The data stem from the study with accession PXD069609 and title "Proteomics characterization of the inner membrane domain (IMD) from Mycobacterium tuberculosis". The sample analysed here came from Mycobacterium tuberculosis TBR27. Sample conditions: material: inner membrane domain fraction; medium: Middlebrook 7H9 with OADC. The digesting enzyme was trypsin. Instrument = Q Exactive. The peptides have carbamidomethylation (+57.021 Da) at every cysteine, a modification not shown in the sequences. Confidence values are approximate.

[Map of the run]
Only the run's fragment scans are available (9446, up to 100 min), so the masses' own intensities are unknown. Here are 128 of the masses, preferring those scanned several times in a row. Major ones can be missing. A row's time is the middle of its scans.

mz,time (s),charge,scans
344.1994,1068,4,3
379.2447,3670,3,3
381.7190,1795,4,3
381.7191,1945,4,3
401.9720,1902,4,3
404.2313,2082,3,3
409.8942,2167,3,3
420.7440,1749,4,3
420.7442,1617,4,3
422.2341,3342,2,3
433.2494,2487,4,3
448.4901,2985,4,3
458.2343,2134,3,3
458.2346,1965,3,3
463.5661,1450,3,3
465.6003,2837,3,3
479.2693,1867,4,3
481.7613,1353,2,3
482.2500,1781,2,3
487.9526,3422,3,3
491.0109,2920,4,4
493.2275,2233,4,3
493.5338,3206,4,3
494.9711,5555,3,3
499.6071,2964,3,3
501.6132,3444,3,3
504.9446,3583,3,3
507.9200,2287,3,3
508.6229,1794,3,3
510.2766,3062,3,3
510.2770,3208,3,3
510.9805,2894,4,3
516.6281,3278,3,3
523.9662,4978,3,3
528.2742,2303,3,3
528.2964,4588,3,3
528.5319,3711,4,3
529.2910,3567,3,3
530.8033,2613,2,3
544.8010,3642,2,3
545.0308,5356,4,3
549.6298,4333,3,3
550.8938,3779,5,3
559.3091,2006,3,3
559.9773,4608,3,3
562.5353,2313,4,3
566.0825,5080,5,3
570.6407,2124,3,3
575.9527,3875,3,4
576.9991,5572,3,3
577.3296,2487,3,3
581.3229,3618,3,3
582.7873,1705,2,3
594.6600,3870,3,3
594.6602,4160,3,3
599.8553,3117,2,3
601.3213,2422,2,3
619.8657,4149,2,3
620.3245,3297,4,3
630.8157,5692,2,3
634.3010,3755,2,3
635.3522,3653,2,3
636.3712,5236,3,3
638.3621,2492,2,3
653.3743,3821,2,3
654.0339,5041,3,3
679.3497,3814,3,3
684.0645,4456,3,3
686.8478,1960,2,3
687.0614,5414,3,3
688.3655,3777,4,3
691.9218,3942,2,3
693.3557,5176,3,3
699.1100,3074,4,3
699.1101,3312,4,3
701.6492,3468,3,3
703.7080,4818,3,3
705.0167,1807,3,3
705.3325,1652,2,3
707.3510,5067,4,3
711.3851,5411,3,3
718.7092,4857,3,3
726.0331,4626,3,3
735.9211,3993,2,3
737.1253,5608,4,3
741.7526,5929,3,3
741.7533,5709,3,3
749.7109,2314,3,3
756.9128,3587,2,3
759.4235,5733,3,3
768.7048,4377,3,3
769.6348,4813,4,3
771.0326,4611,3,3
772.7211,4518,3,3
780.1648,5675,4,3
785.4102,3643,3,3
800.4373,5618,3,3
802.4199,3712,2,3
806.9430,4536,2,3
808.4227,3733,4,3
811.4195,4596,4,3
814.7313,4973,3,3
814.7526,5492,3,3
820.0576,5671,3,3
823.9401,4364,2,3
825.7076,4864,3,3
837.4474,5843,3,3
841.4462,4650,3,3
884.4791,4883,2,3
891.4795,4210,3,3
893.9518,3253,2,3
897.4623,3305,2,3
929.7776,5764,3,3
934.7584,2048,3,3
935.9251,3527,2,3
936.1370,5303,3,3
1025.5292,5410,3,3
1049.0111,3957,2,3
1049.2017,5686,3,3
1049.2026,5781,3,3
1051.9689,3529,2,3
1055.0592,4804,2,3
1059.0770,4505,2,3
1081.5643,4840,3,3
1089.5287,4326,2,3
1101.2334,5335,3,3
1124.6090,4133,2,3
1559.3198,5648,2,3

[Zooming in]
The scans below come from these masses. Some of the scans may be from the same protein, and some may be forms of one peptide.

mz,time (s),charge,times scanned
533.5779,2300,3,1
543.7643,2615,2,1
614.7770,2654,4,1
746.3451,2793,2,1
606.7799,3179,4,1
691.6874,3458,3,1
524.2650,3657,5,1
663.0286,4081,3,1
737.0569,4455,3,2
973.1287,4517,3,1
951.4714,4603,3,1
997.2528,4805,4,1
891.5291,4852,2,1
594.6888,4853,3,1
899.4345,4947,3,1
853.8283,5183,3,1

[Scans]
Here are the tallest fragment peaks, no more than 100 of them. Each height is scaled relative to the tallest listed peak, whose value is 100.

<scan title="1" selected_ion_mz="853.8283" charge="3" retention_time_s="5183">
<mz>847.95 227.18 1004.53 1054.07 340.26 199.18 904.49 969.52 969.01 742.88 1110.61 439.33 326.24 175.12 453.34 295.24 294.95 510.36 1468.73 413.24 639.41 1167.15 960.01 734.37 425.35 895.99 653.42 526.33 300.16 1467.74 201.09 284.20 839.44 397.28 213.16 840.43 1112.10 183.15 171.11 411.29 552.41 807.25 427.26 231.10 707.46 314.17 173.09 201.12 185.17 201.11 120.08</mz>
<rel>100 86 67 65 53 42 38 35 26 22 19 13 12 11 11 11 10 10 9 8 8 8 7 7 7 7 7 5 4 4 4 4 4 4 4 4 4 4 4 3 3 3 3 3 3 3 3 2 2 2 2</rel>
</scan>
Interpretation: LLLIVAELPLPMQNVNEEVLRR
Reliability: probable
Assignments:
int VA 171.11
int AE-CO 173.09
y1+ 175.12
int IV-CO 185.17
a2+ 199.18
int AE 201.09
int IV 213.16
b2+ 227.18
int IVA 284.20
int VAE 300.16
int AEL 314.17
int LIV 326.24
b3+ 340.26
int LIVA 397.28
int IVAE 413.24
a4+ 425.35
int LLIV 439.33
b4+ 453.34
b5+ 552.41
y12-NH3++ 734.37
y12++ 742.88
y14-NH3++ 839.44
y14++ 847.95
y15-NH3++ 895.99
y15++ 904.49
y16-H2O++ 960.01
y16++ 969.01
y16++ M+1 969.52
y17++ 1004.53
y18++ 1054.07
y19++ 1110.61
y20++ 1167.15
y12-NH3+ 1467.74

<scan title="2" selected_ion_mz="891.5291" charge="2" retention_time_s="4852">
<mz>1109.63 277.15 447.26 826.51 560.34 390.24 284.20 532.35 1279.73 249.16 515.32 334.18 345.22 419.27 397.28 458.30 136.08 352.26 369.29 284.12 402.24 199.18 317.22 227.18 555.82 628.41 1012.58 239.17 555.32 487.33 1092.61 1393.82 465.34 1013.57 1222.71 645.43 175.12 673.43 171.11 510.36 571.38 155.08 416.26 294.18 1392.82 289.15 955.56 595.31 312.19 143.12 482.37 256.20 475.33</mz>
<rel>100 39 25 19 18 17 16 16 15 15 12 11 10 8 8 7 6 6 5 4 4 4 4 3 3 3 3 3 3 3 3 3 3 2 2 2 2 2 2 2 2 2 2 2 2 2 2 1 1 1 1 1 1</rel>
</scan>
Interpretation: LYLIGIPGEPTIVAGLR
Reliability: confident
Assignments:
Y immonium 136.08
int IG-CO 143.12
int PG 155.08
int IG 171.11
y1+ 175.12
int LI-CO 199.18
int LI 227.18
a2+ 249.16
b2+ 277.15
int PGE 284.12
int LIG 284.20
int PTI-H2O 294.18
int PTI 312.19
b3+ 390.24
int LIGI 397.28
y4+ 416.26
int YLIG 447.26
a5+ 532.35
y11++ 555.32
y11++ M+1 555.82
b5+ 560.34
int PGEPTI 595.31
y6+ 628.41
a6+ 645.43
b6+ 673.43
y8+ 826.51
y9+ 955.56
y10+ 1012.58
y11-NH3+ 1092.61
y11+ 1109.63
y12+ 1222.71
y13+ 1279.73
y14+ 1392.82
y14+ M+1 1393.82

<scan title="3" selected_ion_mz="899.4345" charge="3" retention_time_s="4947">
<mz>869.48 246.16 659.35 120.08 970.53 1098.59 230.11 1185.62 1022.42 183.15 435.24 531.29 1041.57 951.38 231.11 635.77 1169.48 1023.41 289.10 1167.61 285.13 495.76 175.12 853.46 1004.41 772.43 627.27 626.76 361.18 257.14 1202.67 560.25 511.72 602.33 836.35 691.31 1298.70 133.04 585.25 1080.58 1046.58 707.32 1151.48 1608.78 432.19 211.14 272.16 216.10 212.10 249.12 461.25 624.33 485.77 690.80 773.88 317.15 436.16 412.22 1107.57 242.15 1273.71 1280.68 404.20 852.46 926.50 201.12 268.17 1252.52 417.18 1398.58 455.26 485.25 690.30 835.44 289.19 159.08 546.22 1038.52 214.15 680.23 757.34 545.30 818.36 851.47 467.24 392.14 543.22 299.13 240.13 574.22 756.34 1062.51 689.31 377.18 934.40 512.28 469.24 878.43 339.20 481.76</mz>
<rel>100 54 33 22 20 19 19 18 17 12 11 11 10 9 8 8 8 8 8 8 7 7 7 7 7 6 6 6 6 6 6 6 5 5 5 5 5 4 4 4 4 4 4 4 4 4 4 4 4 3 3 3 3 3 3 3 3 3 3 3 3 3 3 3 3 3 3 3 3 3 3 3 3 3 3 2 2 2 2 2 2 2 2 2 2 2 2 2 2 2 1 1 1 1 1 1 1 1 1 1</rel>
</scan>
Interpretation: TGLCQFEDAFTQLSGATPIGAGIDAR
Reliability: confident
Assignments:
F immonium 120.08
C(cam) immonium 133.04
b2+ 159.08
y1+ 175.12
int PI-CO 183.15
int LS 201.12
int PI 211.14
int TQ-H2O 212.10
int QL-CO 214.15
int SGA 216.10
int TQ 230.11
int FT-H2O 231.11
int QL 242.15
y2+ 246.16
int FT 249.12
y5-H2O++ 257.14
int PIG 268.17
b3+ 272.16
int CQ 289.10
int SGAT 317.15
int PIGA 339.20
y3+ 361.18
int FTQ 377.18
int FED 392.14
a4+ 404.20
b4+ 432.19
y9++ 435.24
int CQF 436.16
y10++ 485.77
y11-H2O++ 512.28
y5+ 531.29
b5-NH3+ 543.22
b5+ 560.25
y6+ 602.33
y7+ 659.35
b6-H2O+ 689.31
b6-NH3+ 690.30
b6+ 707.32
y8+ 772.43
b7-H2O+ 818.36
y9-H2O+ 851.47
y9-NH3+ 852.46
y9+ 869.48
b8+ 951.38
y10+ 970.53
b9-H2O+ 1004.41
b9+ 1022.42
y11+ 1041.57
y12-H2O+ 1080.58
y12+ 1098.59
b10-H2O+ 1151.48
y13-H2O+ 1167.61
y13+ 1185.62
b11-H2O+ 1252.52
y14+ 1298.70
Likely co-fragmented peptide: HFSIPLSAHVIDNDLYALTEAGWK/3 at m/z 899.79, with b2+ 285.13, y4+ 461.25, b4+ 485.25, b8+ 853.46, y9+ 1038.52, b11+ 1202.67, y14+ 1608.78

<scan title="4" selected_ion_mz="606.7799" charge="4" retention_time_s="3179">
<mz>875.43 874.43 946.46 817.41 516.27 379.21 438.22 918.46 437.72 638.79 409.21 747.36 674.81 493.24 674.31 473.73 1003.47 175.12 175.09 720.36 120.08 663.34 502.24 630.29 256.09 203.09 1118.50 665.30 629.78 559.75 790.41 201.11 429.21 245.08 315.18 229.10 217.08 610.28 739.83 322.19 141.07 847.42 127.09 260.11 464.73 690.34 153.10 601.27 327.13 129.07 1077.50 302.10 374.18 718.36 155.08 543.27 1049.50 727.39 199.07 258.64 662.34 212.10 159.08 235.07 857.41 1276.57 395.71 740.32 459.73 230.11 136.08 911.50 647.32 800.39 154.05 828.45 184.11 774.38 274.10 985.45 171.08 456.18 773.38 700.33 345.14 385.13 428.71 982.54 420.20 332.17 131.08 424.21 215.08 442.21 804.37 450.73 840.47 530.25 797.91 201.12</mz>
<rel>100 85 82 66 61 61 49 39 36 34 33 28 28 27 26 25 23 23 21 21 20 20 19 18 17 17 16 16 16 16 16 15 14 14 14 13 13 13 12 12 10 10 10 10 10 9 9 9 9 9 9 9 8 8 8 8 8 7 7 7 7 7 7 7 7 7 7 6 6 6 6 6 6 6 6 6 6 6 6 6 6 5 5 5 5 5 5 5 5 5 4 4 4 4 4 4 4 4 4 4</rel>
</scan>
Interpretation: TGRPMFGAGAMAGTDEGPGFHGFR
Reliability: confident
Assignments:
F immonium 120.08
int GP-CO 127.09
int GA 129.07
a2+ 131.08
b2-H2O+ 141.07
int GP 155.08
b2+ 159.08
int AM-CO 175.09
y1+ 175.12
int TD-H2O 199.07
int PM-CO 201.11
int AM 203.09
int GPG 212.10
int TD 217.08
int PM 229.10
int AGT 230.11
int DE 245.08
int GTD-H2O 256.09
y4++ 258.64
int GAM 260.11
int GTD 274.10
int DEG 302.10
b3+ 315.18
y2+ 322.19
y5++ 332.17
int AGTD 345.14
b7++ 374.18
y3+ 379.21
y7++ 409.21
b9-H2O++ 429.21
y8++ 437.72
b9++ 438.22
b10-H2O++ 464.73
b10++ 473.73
y9-H2O++ 493.24
y9++ 502.24
y4+ 516.27
b11-H2O++ 530.25
b5+ 543.27
y10++ 559.75
y11-H2O++ 601.27
y11++ 610.28
y12-H2O++ 629.78
y12-H2O++ M+1 630.29
y12++ 638.79
a6+ 662.34
y5+ 663.34
y13-H2O++ 665.30
y13++ 674.31
y13++ M+1 674.81
b6+ 690.34
y6+ 720.36
y14++ 739.83
y14++ M+1 740.32
b7+ 747.36
b8-H2O+ 800.39
y7+ 817.41
a9+ 847.42
b9-H2O+ 857.41
y8+ 874.43
b9+ 875.43
a10+ 918.46
b10+ 946.46
y9+ 1003.47
a11+ 1049.50
b11+ 1077.50
y10+ 1118.50
y12+ 1276.57

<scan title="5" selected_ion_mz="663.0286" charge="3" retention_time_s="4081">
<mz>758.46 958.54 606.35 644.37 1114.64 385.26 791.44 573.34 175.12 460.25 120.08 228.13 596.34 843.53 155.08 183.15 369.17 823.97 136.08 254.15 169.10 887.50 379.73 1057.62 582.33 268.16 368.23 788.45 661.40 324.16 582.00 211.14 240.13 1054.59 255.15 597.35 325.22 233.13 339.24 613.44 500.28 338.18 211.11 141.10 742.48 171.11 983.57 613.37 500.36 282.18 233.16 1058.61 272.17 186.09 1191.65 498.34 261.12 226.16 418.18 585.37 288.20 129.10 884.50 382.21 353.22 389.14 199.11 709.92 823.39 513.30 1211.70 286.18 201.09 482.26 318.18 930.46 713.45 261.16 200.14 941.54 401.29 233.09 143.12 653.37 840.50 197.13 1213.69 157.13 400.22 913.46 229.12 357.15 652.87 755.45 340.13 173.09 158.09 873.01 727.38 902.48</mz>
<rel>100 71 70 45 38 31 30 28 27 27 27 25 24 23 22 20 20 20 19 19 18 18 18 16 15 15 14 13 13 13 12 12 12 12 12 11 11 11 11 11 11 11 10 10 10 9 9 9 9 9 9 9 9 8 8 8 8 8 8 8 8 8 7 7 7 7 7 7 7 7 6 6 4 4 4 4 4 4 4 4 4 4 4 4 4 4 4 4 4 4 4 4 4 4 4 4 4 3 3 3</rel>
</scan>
Interpretation: VQTAITMGQVAEPYLPLR
Reliability: confident
Assignments:
Y immonium 136.08
y1-NH3+ 158.09
y1+ 175.12
a2+ 200.14
b2-NH3+ 211.11
b2+ 228.13
int TAI 286.18
y2+ 288.20
y3-NH3+ 368.23
y6++ 379.73
b4-H2O+ 382.21
y3+ 385.26
b4+ 400.22
int TMGQ 418.18
y4+ 498.34
b5+ 513.30
b6-H2O+ 596.34
b6-H2O+ M+1 597.35
y5-NH3+ 644.37
y5+ 661.40
b7-H2O+ 727.38
y6+ 758.46
y7+ 887.50
y8+ 958.54
Likely co-fragmented peptide: LPGVDTELVILR/2 at m/z 662.90, with b2+ 211.14, b3+ 268.16, y3+ 401.29, b5+ 482.26, y4+ 500.36, y5+ 613.44, y6+ 742.48, y7+ 843.53, y9+ 1057.62, y10+ 1114.64, y11+ 1211.70

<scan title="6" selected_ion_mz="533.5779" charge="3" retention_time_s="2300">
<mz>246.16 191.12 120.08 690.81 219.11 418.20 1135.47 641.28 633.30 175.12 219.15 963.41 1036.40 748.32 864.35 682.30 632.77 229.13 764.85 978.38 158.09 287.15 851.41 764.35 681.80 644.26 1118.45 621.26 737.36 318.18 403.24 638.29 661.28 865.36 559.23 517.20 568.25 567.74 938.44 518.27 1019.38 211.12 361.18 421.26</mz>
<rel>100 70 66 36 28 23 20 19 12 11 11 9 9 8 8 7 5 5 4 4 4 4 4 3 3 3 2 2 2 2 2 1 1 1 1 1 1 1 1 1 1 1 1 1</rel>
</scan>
Interpretation: AFVFRDDSQDGDAR
Reliability: confident
Assignments:
F immonium 120.08
y1-NH3+ 158.09
y1+ 175.12
a2+ 191.12
b2+ 219.11
y2-NH3+ 229.13
y2+ 246.16
b3+ 318.18
y3+ 361.18
int VFR 403.24
y4+ 418.20
int VFRD 518.27
y10-NH3++ 559.23
y10++ 567.74
y10++ M+1 568.25
y11-NH3++ 632.77
y11++ 641.28
y6-NH3+ 644.26
y6+ 661.28
y12-H2O++ 681.80
y12-NH3++ 682.30
y12++ 690.81
y7+ 748.32
y13++ 764.35
y13++ M+1 764.85
b7+ 851.41
b8+ 938.44
y9+ 978.38

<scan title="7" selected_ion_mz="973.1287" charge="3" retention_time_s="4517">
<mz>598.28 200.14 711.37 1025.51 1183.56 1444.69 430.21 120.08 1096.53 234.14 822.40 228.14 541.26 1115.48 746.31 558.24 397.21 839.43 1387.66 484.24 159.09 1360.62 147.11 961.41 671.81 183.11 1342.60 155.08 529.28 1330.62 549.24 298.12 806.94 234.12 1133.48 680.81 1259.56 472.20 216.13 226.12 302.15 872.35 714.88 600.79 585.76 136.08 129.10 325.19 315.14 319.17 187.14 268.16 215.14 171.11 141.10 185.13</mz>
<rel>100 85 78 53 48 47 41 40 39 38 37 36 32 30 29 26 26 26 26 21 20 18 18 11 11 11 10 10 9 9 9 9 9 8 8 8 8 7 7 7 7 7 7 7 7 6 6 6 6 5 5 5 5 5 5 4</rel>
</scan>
Interpretation: NLPGFQGSGDGSAATLGGFSAWQLGGSYSK
Reliability: confident
Assignments:
F immonium 120.08
y1-H2O+ 129.10
Y immonium 136.08
y1+ 147.11
int PG 155.08
W immonium 159.09
int LG 171.11
int TL-CO 187.14
a2+ 200.14
int TL 215.14
y2-H2O+ 216.13
b2+ 228.14
y2+ 234.14
int LPG 268.16
int PGF 302.15
int WQ 315.14
b3+ 325.19
y3+ 397.21
int PGFQ 430.21
y4+ 484.24
b5+ 529.28
y5+ 541.26
y6+ 598.28
y7+ 711.37
y8-NH3+ 822.40
y8+ 839.43
y9+ 1025.51
y10+ 1096.53
y11+ 1183.56
b14+ 1259.56
y12+ 1330.62
b15-H2O+ 1342.60
b15+ 1360.62
y13+ 1387.66
y14+ 1444.69

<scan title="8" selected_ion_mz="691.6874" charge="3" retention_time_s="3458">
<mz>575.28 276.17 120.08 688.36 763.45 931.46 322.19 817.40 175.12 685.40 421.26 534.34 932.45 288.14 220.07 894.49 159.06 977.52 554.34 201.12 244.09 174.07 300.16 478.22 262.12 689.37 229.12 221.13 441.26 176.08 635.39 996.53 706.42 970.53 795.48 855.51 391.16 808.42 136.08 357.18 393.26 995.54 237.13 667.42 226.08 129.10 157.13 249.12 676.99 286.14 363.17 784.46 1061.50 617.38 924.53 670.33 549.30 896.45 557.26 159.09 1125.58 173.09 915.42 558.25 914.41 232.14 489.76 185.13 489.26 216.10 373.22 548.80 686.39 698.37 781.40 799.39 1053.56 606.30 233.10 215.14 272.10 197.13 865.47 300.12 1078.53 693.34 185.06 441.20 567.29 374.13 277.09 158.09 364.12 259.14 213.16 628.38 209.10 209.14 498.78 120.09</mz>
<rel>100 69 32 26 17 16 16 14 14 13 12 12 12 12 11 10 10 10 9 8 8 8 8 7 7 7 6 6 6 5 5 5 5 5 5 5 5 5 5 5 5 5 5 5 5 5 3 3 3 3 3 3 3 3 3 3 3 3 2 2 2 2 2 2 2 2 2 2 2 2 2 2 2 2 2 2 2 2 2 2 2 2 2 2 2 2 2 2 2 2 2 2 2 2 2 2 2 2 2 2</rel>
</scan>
Interpretation: LAHVLTAGMTFNELPSDTR
Reliability: confident
Assignments:
F immonium 120.08
a2+ 157.13
y1-NH3+ 158.09
int TA 173.09
y1+ 175.12
b2+ 185.13
int LT-H2O 197.13
int AH 209.10
int HV-CO 209.14
int VL 213.16
int LT 215.14
int NE-CO 216.10
int TF-CO 221.13
int NE-H2O 226.08
int HV 237.13
int NE 244.09
int TF 249.12
y2-NH3+ 259.14
int FN 262.12
y2+ 276.17
y5++ 288.14
int PSD 300.12
b3+ 322.19
int NEL 357.18
int TFN 363.17
b8-H2O++ 373.22
int FNE 391.16
a4+ 393.26
b4+ 421.26
y4+ 478.22
b10-H2O++ 489.26
b10-H2O++ M+1 489.76
b5+ 534.34
y5-H2O+ 557.26
y5-NH3+ 558.25
y5+ 575.28
b6-H2O+ 617.38
b6+ 635.39
y6+ 688.36
y6+ M+1 689.37
b13++ 693.34
b7+ 706.42
b8+ 763.45
y7-H2O+ 799.39
y7+ 817.40
b9+ 894.49
y8-NH3+ 914.41
y8-NH3+ M+1 915.42
y8+ 931.46
y8+ M+1 932.45
b10-H2O+ 977.52
b10+ 995.54
b10+ M+1 996.53
y9-NH3+ 1061.50
y9+ 1078.53
Likely co-fragmented peptide: LADLDAVGAAITPR/2 at m/z 691.89, with b3+ 300.16, y6+ 628.38, y7+ 685.40, b7+ 698.37, y8+ 784.46, y9+ 855.51, y10+ 970.53

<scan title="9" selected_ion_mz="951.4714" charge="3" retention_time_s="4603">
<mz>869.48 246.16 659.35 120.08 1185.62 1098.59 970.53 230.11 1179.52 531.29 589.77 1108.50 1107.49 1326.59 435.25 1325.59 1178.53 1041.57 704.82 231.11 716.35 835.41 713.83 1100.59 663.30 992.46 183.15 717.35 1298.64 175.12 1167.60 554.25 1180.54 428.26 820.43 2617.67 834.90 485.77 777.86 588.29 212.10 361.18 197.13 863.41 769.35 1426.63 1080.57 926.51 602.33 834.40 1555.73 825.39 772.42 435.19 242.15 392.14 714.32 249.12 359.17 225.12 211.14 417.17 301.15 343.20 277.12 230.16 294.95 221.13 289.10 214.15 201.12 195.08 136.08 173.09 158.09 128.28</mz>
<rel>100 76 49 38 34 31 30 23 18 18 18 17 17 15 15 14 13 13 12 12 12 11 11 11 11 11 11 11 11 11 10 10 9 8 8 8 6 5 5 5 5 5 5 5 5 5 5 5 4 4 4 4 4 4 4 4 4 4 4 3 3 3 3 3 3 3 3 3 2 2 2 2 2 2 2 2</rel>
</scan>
Against scan 3, the neutral mass is about 156.11 Da heavier. The peaks in common include scan 3's y8+, y9+, y9++, y10+, y10++, y11+, y12+ and y13+. Moved by the same mass: that scan's b3+ to 428.26 (b4+ here), b4+ to 588.29 (b5+ here), b5+ to 716.35 (b6+ here), b6+ to 863.41 (b7+ here), b8+ to 1107.49 (b9+ here).
Interpretation: RTGLCQFEDAFTQLSGATPIGAGIDAR
Reliability: confident
Assignments:
F immonium 120.08
b3++ 158.09
int AT 173.09
y1+ 175.12
int PI-CO 183.15
int LS 201.12
int PI 211.14
int TQ-H2O 212.10
int QL-CO 214.15
int FT-CO 221.13
int TQ 230.11
a2+ 230.16
int FT-H2O 231.11
int QL 242.15
y2+ 246.16
int FT 249.12
int FE 277.12
int CQ 289.10
int TQL 343.20
y3+ 361.18
int FED 392.14
b4+ 428.26
int DAFT 435.19
y9++ 435.25
y10++ 485.77
y5+ 531.29
b9++ 554.25
b5+ 588.29
b10++ 589.77
y6+ 602.33
y7+ 659.35
b11++ 663.30
b12-H2O++ 704.82
b12++ 713.83
b12++ M+1 714.32
b6+ 716.35
b6+ M+1 717.35
b13-NH3++ 769.35
y8+ 772.42
b13++ 777.86
b14-H2O++ 825.39
b14++ 834.40
b14++ M+1 834.90
b7+ 863.41
y9+ 869.48
y10+ 970.53
b8+ 992.46
y11+ 1041.57
y12-H2O+ 1080.57
y12+ 1098.59
b9+ 1107.49
b9+ M+1 1108.50
y13-H2O+ 1167.60
b10+ 1178.53
b10+ M+1 1179.52
b10+ M+2 1180.54
y13+ 1185.62
b11+ 1325.59
b11+ M+1 1326.59
b12+ 1426.63

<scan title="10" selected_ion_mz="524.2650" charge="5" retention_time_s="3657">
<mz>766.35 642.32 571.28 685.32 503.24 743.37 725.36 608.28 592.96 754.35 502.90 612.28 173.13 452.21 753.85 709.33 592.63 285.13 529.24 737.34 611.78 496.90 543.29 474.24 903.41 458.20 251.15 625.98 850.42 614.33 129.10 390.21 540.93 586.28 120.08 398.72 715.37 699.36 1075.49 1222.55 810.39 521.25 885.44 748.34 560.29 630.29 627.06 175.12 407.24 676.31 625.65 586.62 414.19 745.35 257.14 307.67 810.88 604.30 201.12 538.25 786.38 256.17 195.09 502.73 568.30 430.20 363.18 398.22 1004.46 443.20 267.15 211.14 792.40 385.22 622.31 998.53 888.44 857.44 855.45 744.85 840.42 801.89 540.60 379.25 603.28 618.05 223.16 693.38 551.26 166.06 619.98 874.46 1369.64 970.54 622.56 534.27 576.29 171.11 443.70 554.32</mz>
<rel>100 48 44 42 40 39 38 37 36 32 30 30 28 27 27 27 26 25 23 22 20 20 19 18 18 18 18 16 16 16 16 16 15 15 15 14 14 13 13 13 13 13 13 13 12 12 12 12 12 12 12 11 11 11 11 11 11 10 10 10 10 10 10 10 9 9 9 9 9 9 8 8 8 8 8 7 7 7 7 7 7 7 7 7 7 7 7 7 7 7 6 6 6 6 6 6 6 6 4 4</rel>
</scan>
Interpretation: IDRGEATVGVIHFFATHGTSMTNR
Reliability: confident
Assignments:
F immonium 120.08
y1+ 175.12
int HG 195.09
a2+ 201.12
int IH-CO 223.16
int IH 251.15
int VGV 256.17
int HF-CO 257.14
int HF 285.13
b7-H2O++ 363.18
b3+ 385.22
y3+ 390.21
int IHF 398.22
int GVIH 407.24
y8-H2O++ 443.20
y8-NH3++ 443.70
y8++ 452.21
int DRGE 458.20
y9++ 502.73
y13+++ 502.90
y4-H2O+ 503.24
y4+ 521.25
y10++ 538.25
y14+++ 540.60
a5+ 543.29
b5+ 571.28
y16+++ 592.63
y16+++ M+1 592.96
y5+ 608.28
y11++ 611.78
y11++ M+1 612.28
a6+ 614.33
y17+++ 625.65
y17+++ M+1 625.98
b6+ 642.32
y12-H2O++ 676.31
y12++ 685.32
y6+ 709.33
a7+ 715.37
b7-H2O+ 725.36
b7+ 743.37
y13-H2O++ 744.85
y13-H2O++ M+1 745.35
y7-H2O+ 748.34
y13++ 753.85
y13++ M+1 754.35
y7+ 766.35
y14++ 810.39
y16++ 888.44
y8+ 903.41
a10+ 970.54
b10+ 998.53
y9+ 1004.46
y10+ 1075.49
y11+ 1222.55

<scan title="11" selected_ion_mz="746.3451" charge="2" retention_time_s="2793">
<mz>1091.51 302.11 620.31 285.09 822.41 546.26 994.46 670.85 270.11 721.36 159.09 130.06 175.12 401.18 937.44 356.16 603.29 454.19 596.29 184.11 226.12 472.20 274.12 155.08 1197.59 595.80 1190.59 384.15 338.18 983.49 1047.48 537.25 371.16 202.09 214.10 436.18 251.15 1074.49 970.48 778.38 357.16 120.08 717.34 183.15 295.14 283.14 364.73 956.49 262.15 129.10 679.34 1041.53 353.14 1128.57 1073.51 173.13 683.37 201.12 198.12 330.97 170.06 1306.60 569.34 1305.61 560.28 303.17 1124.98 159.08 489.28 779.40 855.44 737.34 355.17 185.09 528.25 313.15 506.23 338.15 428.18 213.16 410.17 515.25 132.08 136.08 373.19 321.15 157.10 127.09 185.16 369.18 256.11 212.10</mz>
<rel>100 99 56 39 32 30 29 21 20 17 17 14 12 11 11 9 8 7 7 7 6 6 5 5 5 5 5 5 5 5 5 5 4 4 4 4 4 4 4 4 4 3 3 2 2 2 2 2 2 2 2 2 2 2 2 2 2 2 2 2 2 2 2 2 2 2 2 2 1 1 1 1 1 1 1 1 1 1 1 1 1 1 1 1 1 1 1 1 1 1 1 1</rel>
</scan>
Interpretation: WDVPGDTTPGQYR
Reliability: confident
Assignments:
int PG-CO 127.09
Y immonium 136.08
int PG 155.08
W immonium 159.09
y1+ 175.12
int PGD 270.11
a2+ 274.12
int PGQ 283.14
b2+ 302.11
y2-NH3+ 321.15
y2+ 338.18
int DVPG 369.18
int PGDT 371.16
a3+ 373.19
b3+ 401.18
int PGDTT 472.20
y4-NH3+ 506.23
y10++ 546.26
y11++ 595.80
y11++ M+1 596.29
y5-NH3+ 603.29
y5+ 620.31
y6+ 721.36
precursor-H2O++ 737.34
y7+ 822.41
y8+ 937.44
y9+ 994.46
y10-H2O+ 1073.51
y10-NH3+ 1074.49
y10+ 1091.51
y11+ 1190.59
y12+ 1305.61
y12+ M+1 1306.60

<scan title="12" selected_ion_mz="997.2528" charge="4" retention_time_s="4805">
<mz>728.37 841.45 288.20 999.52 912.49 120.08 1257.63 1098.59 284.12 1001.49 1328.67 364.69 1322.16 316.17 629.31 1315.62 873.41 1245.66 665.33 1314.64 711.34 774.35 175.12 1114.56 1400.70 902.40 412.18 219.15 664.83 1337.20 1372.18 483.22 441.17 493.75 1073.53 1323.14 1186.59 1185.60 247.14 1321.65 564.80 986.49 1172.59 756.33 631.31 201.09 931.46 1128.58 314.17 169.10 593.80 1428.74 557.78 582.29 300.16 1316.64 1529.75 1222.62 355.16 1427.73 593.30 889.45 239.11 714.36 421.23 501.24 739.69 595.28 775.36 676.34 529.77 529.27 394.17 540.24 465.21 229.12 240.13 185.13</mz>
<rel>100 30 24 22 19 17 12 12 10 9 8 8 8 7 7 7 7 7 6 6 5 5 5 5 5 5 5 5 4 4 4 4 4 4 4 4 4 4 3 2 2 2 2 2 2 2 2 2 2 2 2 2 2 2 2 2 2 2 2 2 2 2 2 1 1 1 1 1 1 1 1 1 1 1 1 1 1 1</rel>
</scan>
Interpretation: GAPADAGSFGAVIAEPSATYRPGQAVEAVFVSALPNNDLR
Reliability: probable
Assignments:
F immonium 120.08
int AP 169.10
y1+ 175.12
int IA 185.13
int AE 201.09
int VF-CO 219.15
int VE 229.12
int APA 240.13
int VF 247.14
int PAD 284.12
y2+ 288.20
int AVE 300.16
int IAE 314.17
y5++ 316.17
int APAD 355.16
y6++ 364.69
b5-H2O+ 394.17
b5+ 412.18
y7++ 421.23
int PNND 441.17
b6-H2O+ 465.21
b6+ 483.22
b7+ 540.24
int PGQAVE 582.29
y5+ 631.31
int PSATYR 676.34
y6-NH3+ 711.34
y6+ 728.37
b9-H2O+ 756.33
b9+ 774.35
b9+ M+1 775.36
y7+ 841.45
b11+ 902.40
y8+ 912.49
b21-H2O++ 986.49
y9+ 999.52
y10+ 1098.59
b13+ 1114.56
b14+ 1185.60
b14+ M+1 1186.59
y11+ 1245.66
b15+ 1314.64
b28++ 1321.65
y27-H2O++ 1427.73

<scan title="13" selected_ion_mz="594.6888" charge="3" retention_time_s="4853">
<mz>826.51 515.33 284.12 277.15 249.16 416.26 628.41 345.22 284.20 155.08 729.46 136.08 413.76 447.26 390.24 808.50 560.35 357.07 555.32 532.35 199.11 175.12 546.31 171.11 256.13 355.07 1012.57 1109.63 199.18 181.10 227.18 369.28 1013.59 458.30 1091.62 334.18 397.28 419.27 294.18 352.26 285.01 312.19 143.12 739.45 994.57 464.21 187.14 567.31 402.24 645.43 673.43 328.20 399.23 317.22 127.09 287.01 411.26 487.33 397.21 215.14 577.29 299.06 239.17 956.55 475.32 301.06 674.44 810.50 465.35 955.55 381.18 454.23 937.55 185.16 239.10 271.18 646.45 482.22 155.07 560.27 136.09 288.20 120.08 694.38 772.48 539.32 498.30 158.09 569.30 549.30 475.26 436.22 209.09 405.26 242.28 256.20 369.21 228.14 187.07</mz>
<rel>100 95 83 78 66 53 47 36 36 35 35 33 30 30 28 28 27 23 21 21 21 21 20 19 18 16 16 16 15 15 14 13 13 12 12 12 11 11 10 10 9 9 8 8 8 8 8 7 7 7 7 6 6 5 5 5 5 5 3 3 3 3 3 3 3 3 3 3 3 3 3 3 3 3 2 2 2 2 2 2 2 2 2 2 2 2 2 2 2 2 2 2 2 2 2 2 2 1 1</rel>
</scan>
Same neutral mass as scan 2, at another charge and at about the same time. The peaks in common include scan 2's y1+, y4+, y6+, y8+, y9+, y10+, y11+ and y11++.
Interpretation: LYLIGIPGEPTIVAGLR
Reliability: confident
Assignments:
int PG-CO 127.09
Y immonium 136.08
int IG-CO 143.12
int PG 155.08
y1-NH3+ 158.09
int IG 171.11
y1+ 175.12
int PT-H2O 181.10
int GE 187.07
int TI-CO 187.14
int PT 199.11
int LI-CO 199.18
int TI 215.14
int LI 227.18
int VAG 228.14
a2+ 249.16
y2-NH3+ 271.18
b2+ 277.15
int PGE 284.12
int LIG 284.20
y2+ 288.20
int PTI-H2O 294.18
int PTI 312.19
y3-NH3+ 328.20
y3+ 345.22
int PGEP 381.18
b3+ 390.24
int IPGE 397.21
int LIGI 397.28
y4-NH3+ 399.23
int PTIV 411.26
y8++ 413.76
y4+ 416.26
int YLIG 447.26
int PGEPT 482.22
y5-NH3+ 498.30
y5+ 515.33
a5+ 532.35
int PTIVAG 539.32
y11-H2O++ 546.31
y11++ 555.32
b5+ 560.35
y6+ 628.41
a6+ 645.43
b6+ 673.43
b6+ M+1 674.44
y7+ 729.46
y8-H2O+ 808.50
y8+ 826.51
y9-H2O+ 937.55
y9+ 955.55
b9+ 956.55
y10-H2O+ 994.57
y10+ 1012.57
y10+ M+1 1013.59
y11-H2O+ 1091.62
y11+ 1109.63

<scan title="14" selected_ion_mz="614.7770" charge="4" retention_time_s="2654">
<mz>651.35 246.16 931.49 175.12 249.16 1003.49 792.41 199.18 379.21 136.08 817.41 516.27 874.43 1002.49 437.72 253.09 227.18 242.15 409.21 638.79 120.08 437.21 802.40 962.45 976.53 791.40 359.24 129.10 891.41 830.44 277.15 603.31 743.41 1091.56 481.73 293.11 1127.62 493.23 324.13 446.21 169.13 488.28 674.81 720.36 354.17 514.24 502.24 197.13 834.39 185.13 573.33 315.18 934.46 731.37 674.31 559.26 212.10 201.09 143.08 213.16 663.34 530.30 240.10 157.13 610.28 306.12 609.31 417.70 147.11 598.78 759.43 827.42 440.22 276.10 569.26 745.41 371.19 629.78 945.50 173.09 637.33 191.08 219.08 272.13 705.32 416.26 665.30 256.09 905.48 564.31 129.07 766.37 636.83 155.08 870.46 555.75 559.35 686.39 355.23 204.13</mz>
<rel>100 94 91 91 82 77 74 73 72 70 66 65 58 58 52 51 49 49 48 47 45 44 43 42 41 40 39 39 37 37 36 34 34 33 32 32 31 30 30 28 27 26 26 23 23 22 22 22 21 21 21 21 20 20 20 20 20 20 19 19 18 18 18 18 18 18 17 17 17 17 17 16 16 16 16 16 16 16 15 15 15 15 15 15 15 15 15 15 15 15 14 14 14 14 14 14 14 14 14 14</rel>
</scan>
Relative to scan 4, the neutral mass is about 31.99 Da heavier. The peaks in common include scan 4's y7+, y7++, y8+, y8++, y9++, y11++, y12++ and y13++.
Interpretation: TGRPM(+15.99)FGAGAM(+15.99)AGTDEGPGFHGFR
Reliability: confident
Assignments:
F immonium 120.08
y1+ 175.12
int GPG 212.10
int GAM(+15.99) 276.10
b3+ 315.18
y3+ 379.21
y7++ 409.21
b8++ 417.70
b9-H2O++ 437.21
y8++ 437.72
b9++ 446.21
b10++ 481.73
y9-H2O++ 493.23
y9++ 502.24
y4+ 516.27
b5+ 559.26
precursor-CH4SO++++ 598.78
y11++ 610.28
y12-H2O++ 629.78
y12++ 638.79
y5+ 663.34
y13-H2O++ 665.30
y13++ 674.31
y13++ M+1 674.81
y6+ 720.36
y7+ 817.41
b9-CH4SO+ 827.42
b8+ 834.39
y8+ 874.43
b9+ 891.41
a10+ 934.46
b10+ 962.45
Likely co-fragmented peptide: AAVLASGM(+15.99)PVTSGGVQLNR/3 at m/z 615.33, with b2+ 143.08, b3+ 242.15, b4+ 355.23, y4+ 530.30, y6+ 686.39, y7+ 743.41, y8+ 830.44, y9+ 931.49, y11+ 1127.62

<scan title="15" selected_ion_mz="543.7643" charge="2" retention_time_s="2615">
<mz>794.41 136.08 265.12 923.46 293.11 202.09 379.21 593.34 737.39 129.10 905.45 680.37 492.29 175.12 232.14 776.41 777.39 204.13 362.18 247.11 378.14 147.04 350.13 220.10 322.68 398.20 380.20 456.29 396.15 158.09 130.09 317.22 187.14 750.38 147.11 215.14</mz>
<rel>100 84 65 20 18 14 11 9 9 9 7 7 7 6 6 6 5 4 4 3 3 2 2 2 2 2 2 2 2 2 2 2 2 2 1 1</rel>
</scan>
Interpretation: YEGGSTLFGR
Reliability: confident
Assignments:
Y immonium 136.08
y1-NH3+ 158.09
y1+ 175.12
int TL-CO 187.14
int GGS 202.09
int TL 215.14
y2+ 232.14
a2+ 265.12
b2+ 293.11
b3+ 350.13
y3-NH3+ 362.18
y3+ 379.21
y3+ M+1 380.20
y4+ 492.29
y5+ 593.34
y6+ 680.37
y7+ 737.39
y8-H2O+ 776.41
y8-NH3+ 777.39
y8+ 794.41
y9-H2O+ 905.45
y9+ 923.46

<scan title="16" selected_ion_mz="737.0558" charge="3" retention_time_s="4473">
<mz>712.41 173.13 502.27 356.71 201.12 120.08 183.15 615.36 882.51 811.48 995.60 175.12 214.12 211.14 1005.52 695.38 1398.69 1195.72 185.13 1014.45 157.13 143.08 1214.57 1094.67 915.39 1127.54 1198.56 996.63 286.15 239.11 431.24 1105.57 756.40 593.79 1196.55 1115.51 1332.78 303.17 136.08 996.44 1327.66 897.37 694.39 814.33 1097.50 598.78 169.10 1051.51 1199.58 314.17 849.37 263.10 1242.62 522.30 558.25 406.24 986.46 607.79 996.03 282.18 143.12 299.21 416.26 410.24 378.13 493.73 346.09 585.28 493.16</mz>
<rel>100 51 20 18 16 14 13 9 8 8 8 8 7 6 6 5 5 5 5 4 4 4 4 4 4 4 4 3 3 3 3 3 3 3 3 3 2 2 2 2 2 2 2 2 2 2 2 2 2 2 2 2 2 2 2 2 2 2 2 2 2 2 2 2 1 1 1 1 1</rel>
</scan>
Interpretation: SLFDDDLAHTVLAVPIAQQR
Reliability: confident
Assignments:
F immonium 120.08
int LA-CO 157.13
a2+ 173.13
y1+ 175.12
int PI-CO 183.15
int LA 185.13
b2+ 201.12
int PI 211.14
int HT 239.11
int FD 263.10
int PIA 282.18
y2-NH3+ 286.15
int DDD 346.09
y6++ 356.71
int FDD 378.13
y7++ 406.24
int PIAQ 410.24
y3+ 431.24
int FDDD 493.16
y4+ 502.27
b10++ 558.25
b11-H2O++ 598.78
b11++ 607.79
y5+ 615.36
y6-NH3+ 695.38
y6+ 712.41
y7+ 811.48
y8+ 882.51
a9+ 986.46
y9+ 995.60
y18-H2O++ 996.03
b9-H2O+ 996.44
b9+ 1014.45
y10+ 1094.67
b10-H2O+ 1097.50
b10+ 1115.51
y11+ 1195.72
b11-H2O+ 1196.55
b11+ 1214.57
b12+ 1327.66
y12+ 1332.78
b13+ 1398.69
Likely co-fragmented peptide: AAALEALVDLHTFTPQDLQR/3 at m/z 737.06, with b2+ 143.08, b3+ 214.12, y2+ 303.17, y3+ 416.26, y6+ 756.40, y9+ 1105.57, y10+ 1242.62

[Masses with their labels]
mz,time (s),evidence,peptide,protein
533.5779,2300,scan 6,AFVFRDDSQDGDAR,Rv0669c
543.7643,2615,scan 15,YEGGSTLFGR,Rv0669c
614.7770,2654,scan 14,TGRPM(+15.99)FGAGAM(+15.99)AGTDEGPGFHGFR,Rv0669c
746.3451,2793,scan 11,WDVPGDTTPGQYR,Rv0669c
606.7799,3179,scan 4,TGRPMFGAGAMAGTDEGPGFHGFR,Rv0669c
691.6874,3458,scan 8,LAHVLTAGMTFNELPSDTR,arcA
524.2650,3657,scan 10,IDRGEATVGVIHFFATHGTSMTNR,Rv0669c
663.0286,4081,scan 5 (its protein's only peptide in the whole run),VQTAITMGQVAEPYLPLR,pyrH (rests on one peptide)
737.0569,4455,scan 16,SLFDDDLAHTVLAVPIAQQR,arcA
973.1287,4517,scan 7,NLPGFQGSGDGSAATLGGFSAWQLGGSYSK,lpqN
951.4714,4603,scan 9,RTGLCQFEDAFTQLSGATPIGAGIDAR,Rv0669c
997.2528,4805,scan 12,GAPADAGSFGAVIAEPSATYRPGQAVEAVFVSALPNNDLR,Rv0669c
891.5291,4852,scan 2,LYLIGIPGEPTIVAGLR,Rv0669c
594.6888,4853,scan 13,LYLIGIPGEPTIVAGLR,Rv0669c
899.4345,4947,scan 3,TGLCQFEDAFTQLSGATPIGAGIDAR,Rv0669c
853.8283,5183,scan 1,LLLIVAELPLPMQNVNEEVLRR,Rv0669c

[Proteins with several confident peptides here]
- Scans 1, 2, 3, 4, 6, 9, 10, 11, 12, 13, 14 and 15: 10 peptides of Neutral ceramidase (Rv0669c, O06769). These scans cover residues 41-76, 188-211, 278-304, 328-351, 409-425, 465-474, 514-553 and 598-610 of its 637 residues.
- Scans 8 and 16: 2 peptides of Arginine deiminase (arcA, P9WQ05). These scans cover residues 117-135 and 245-264 of its 402 residues.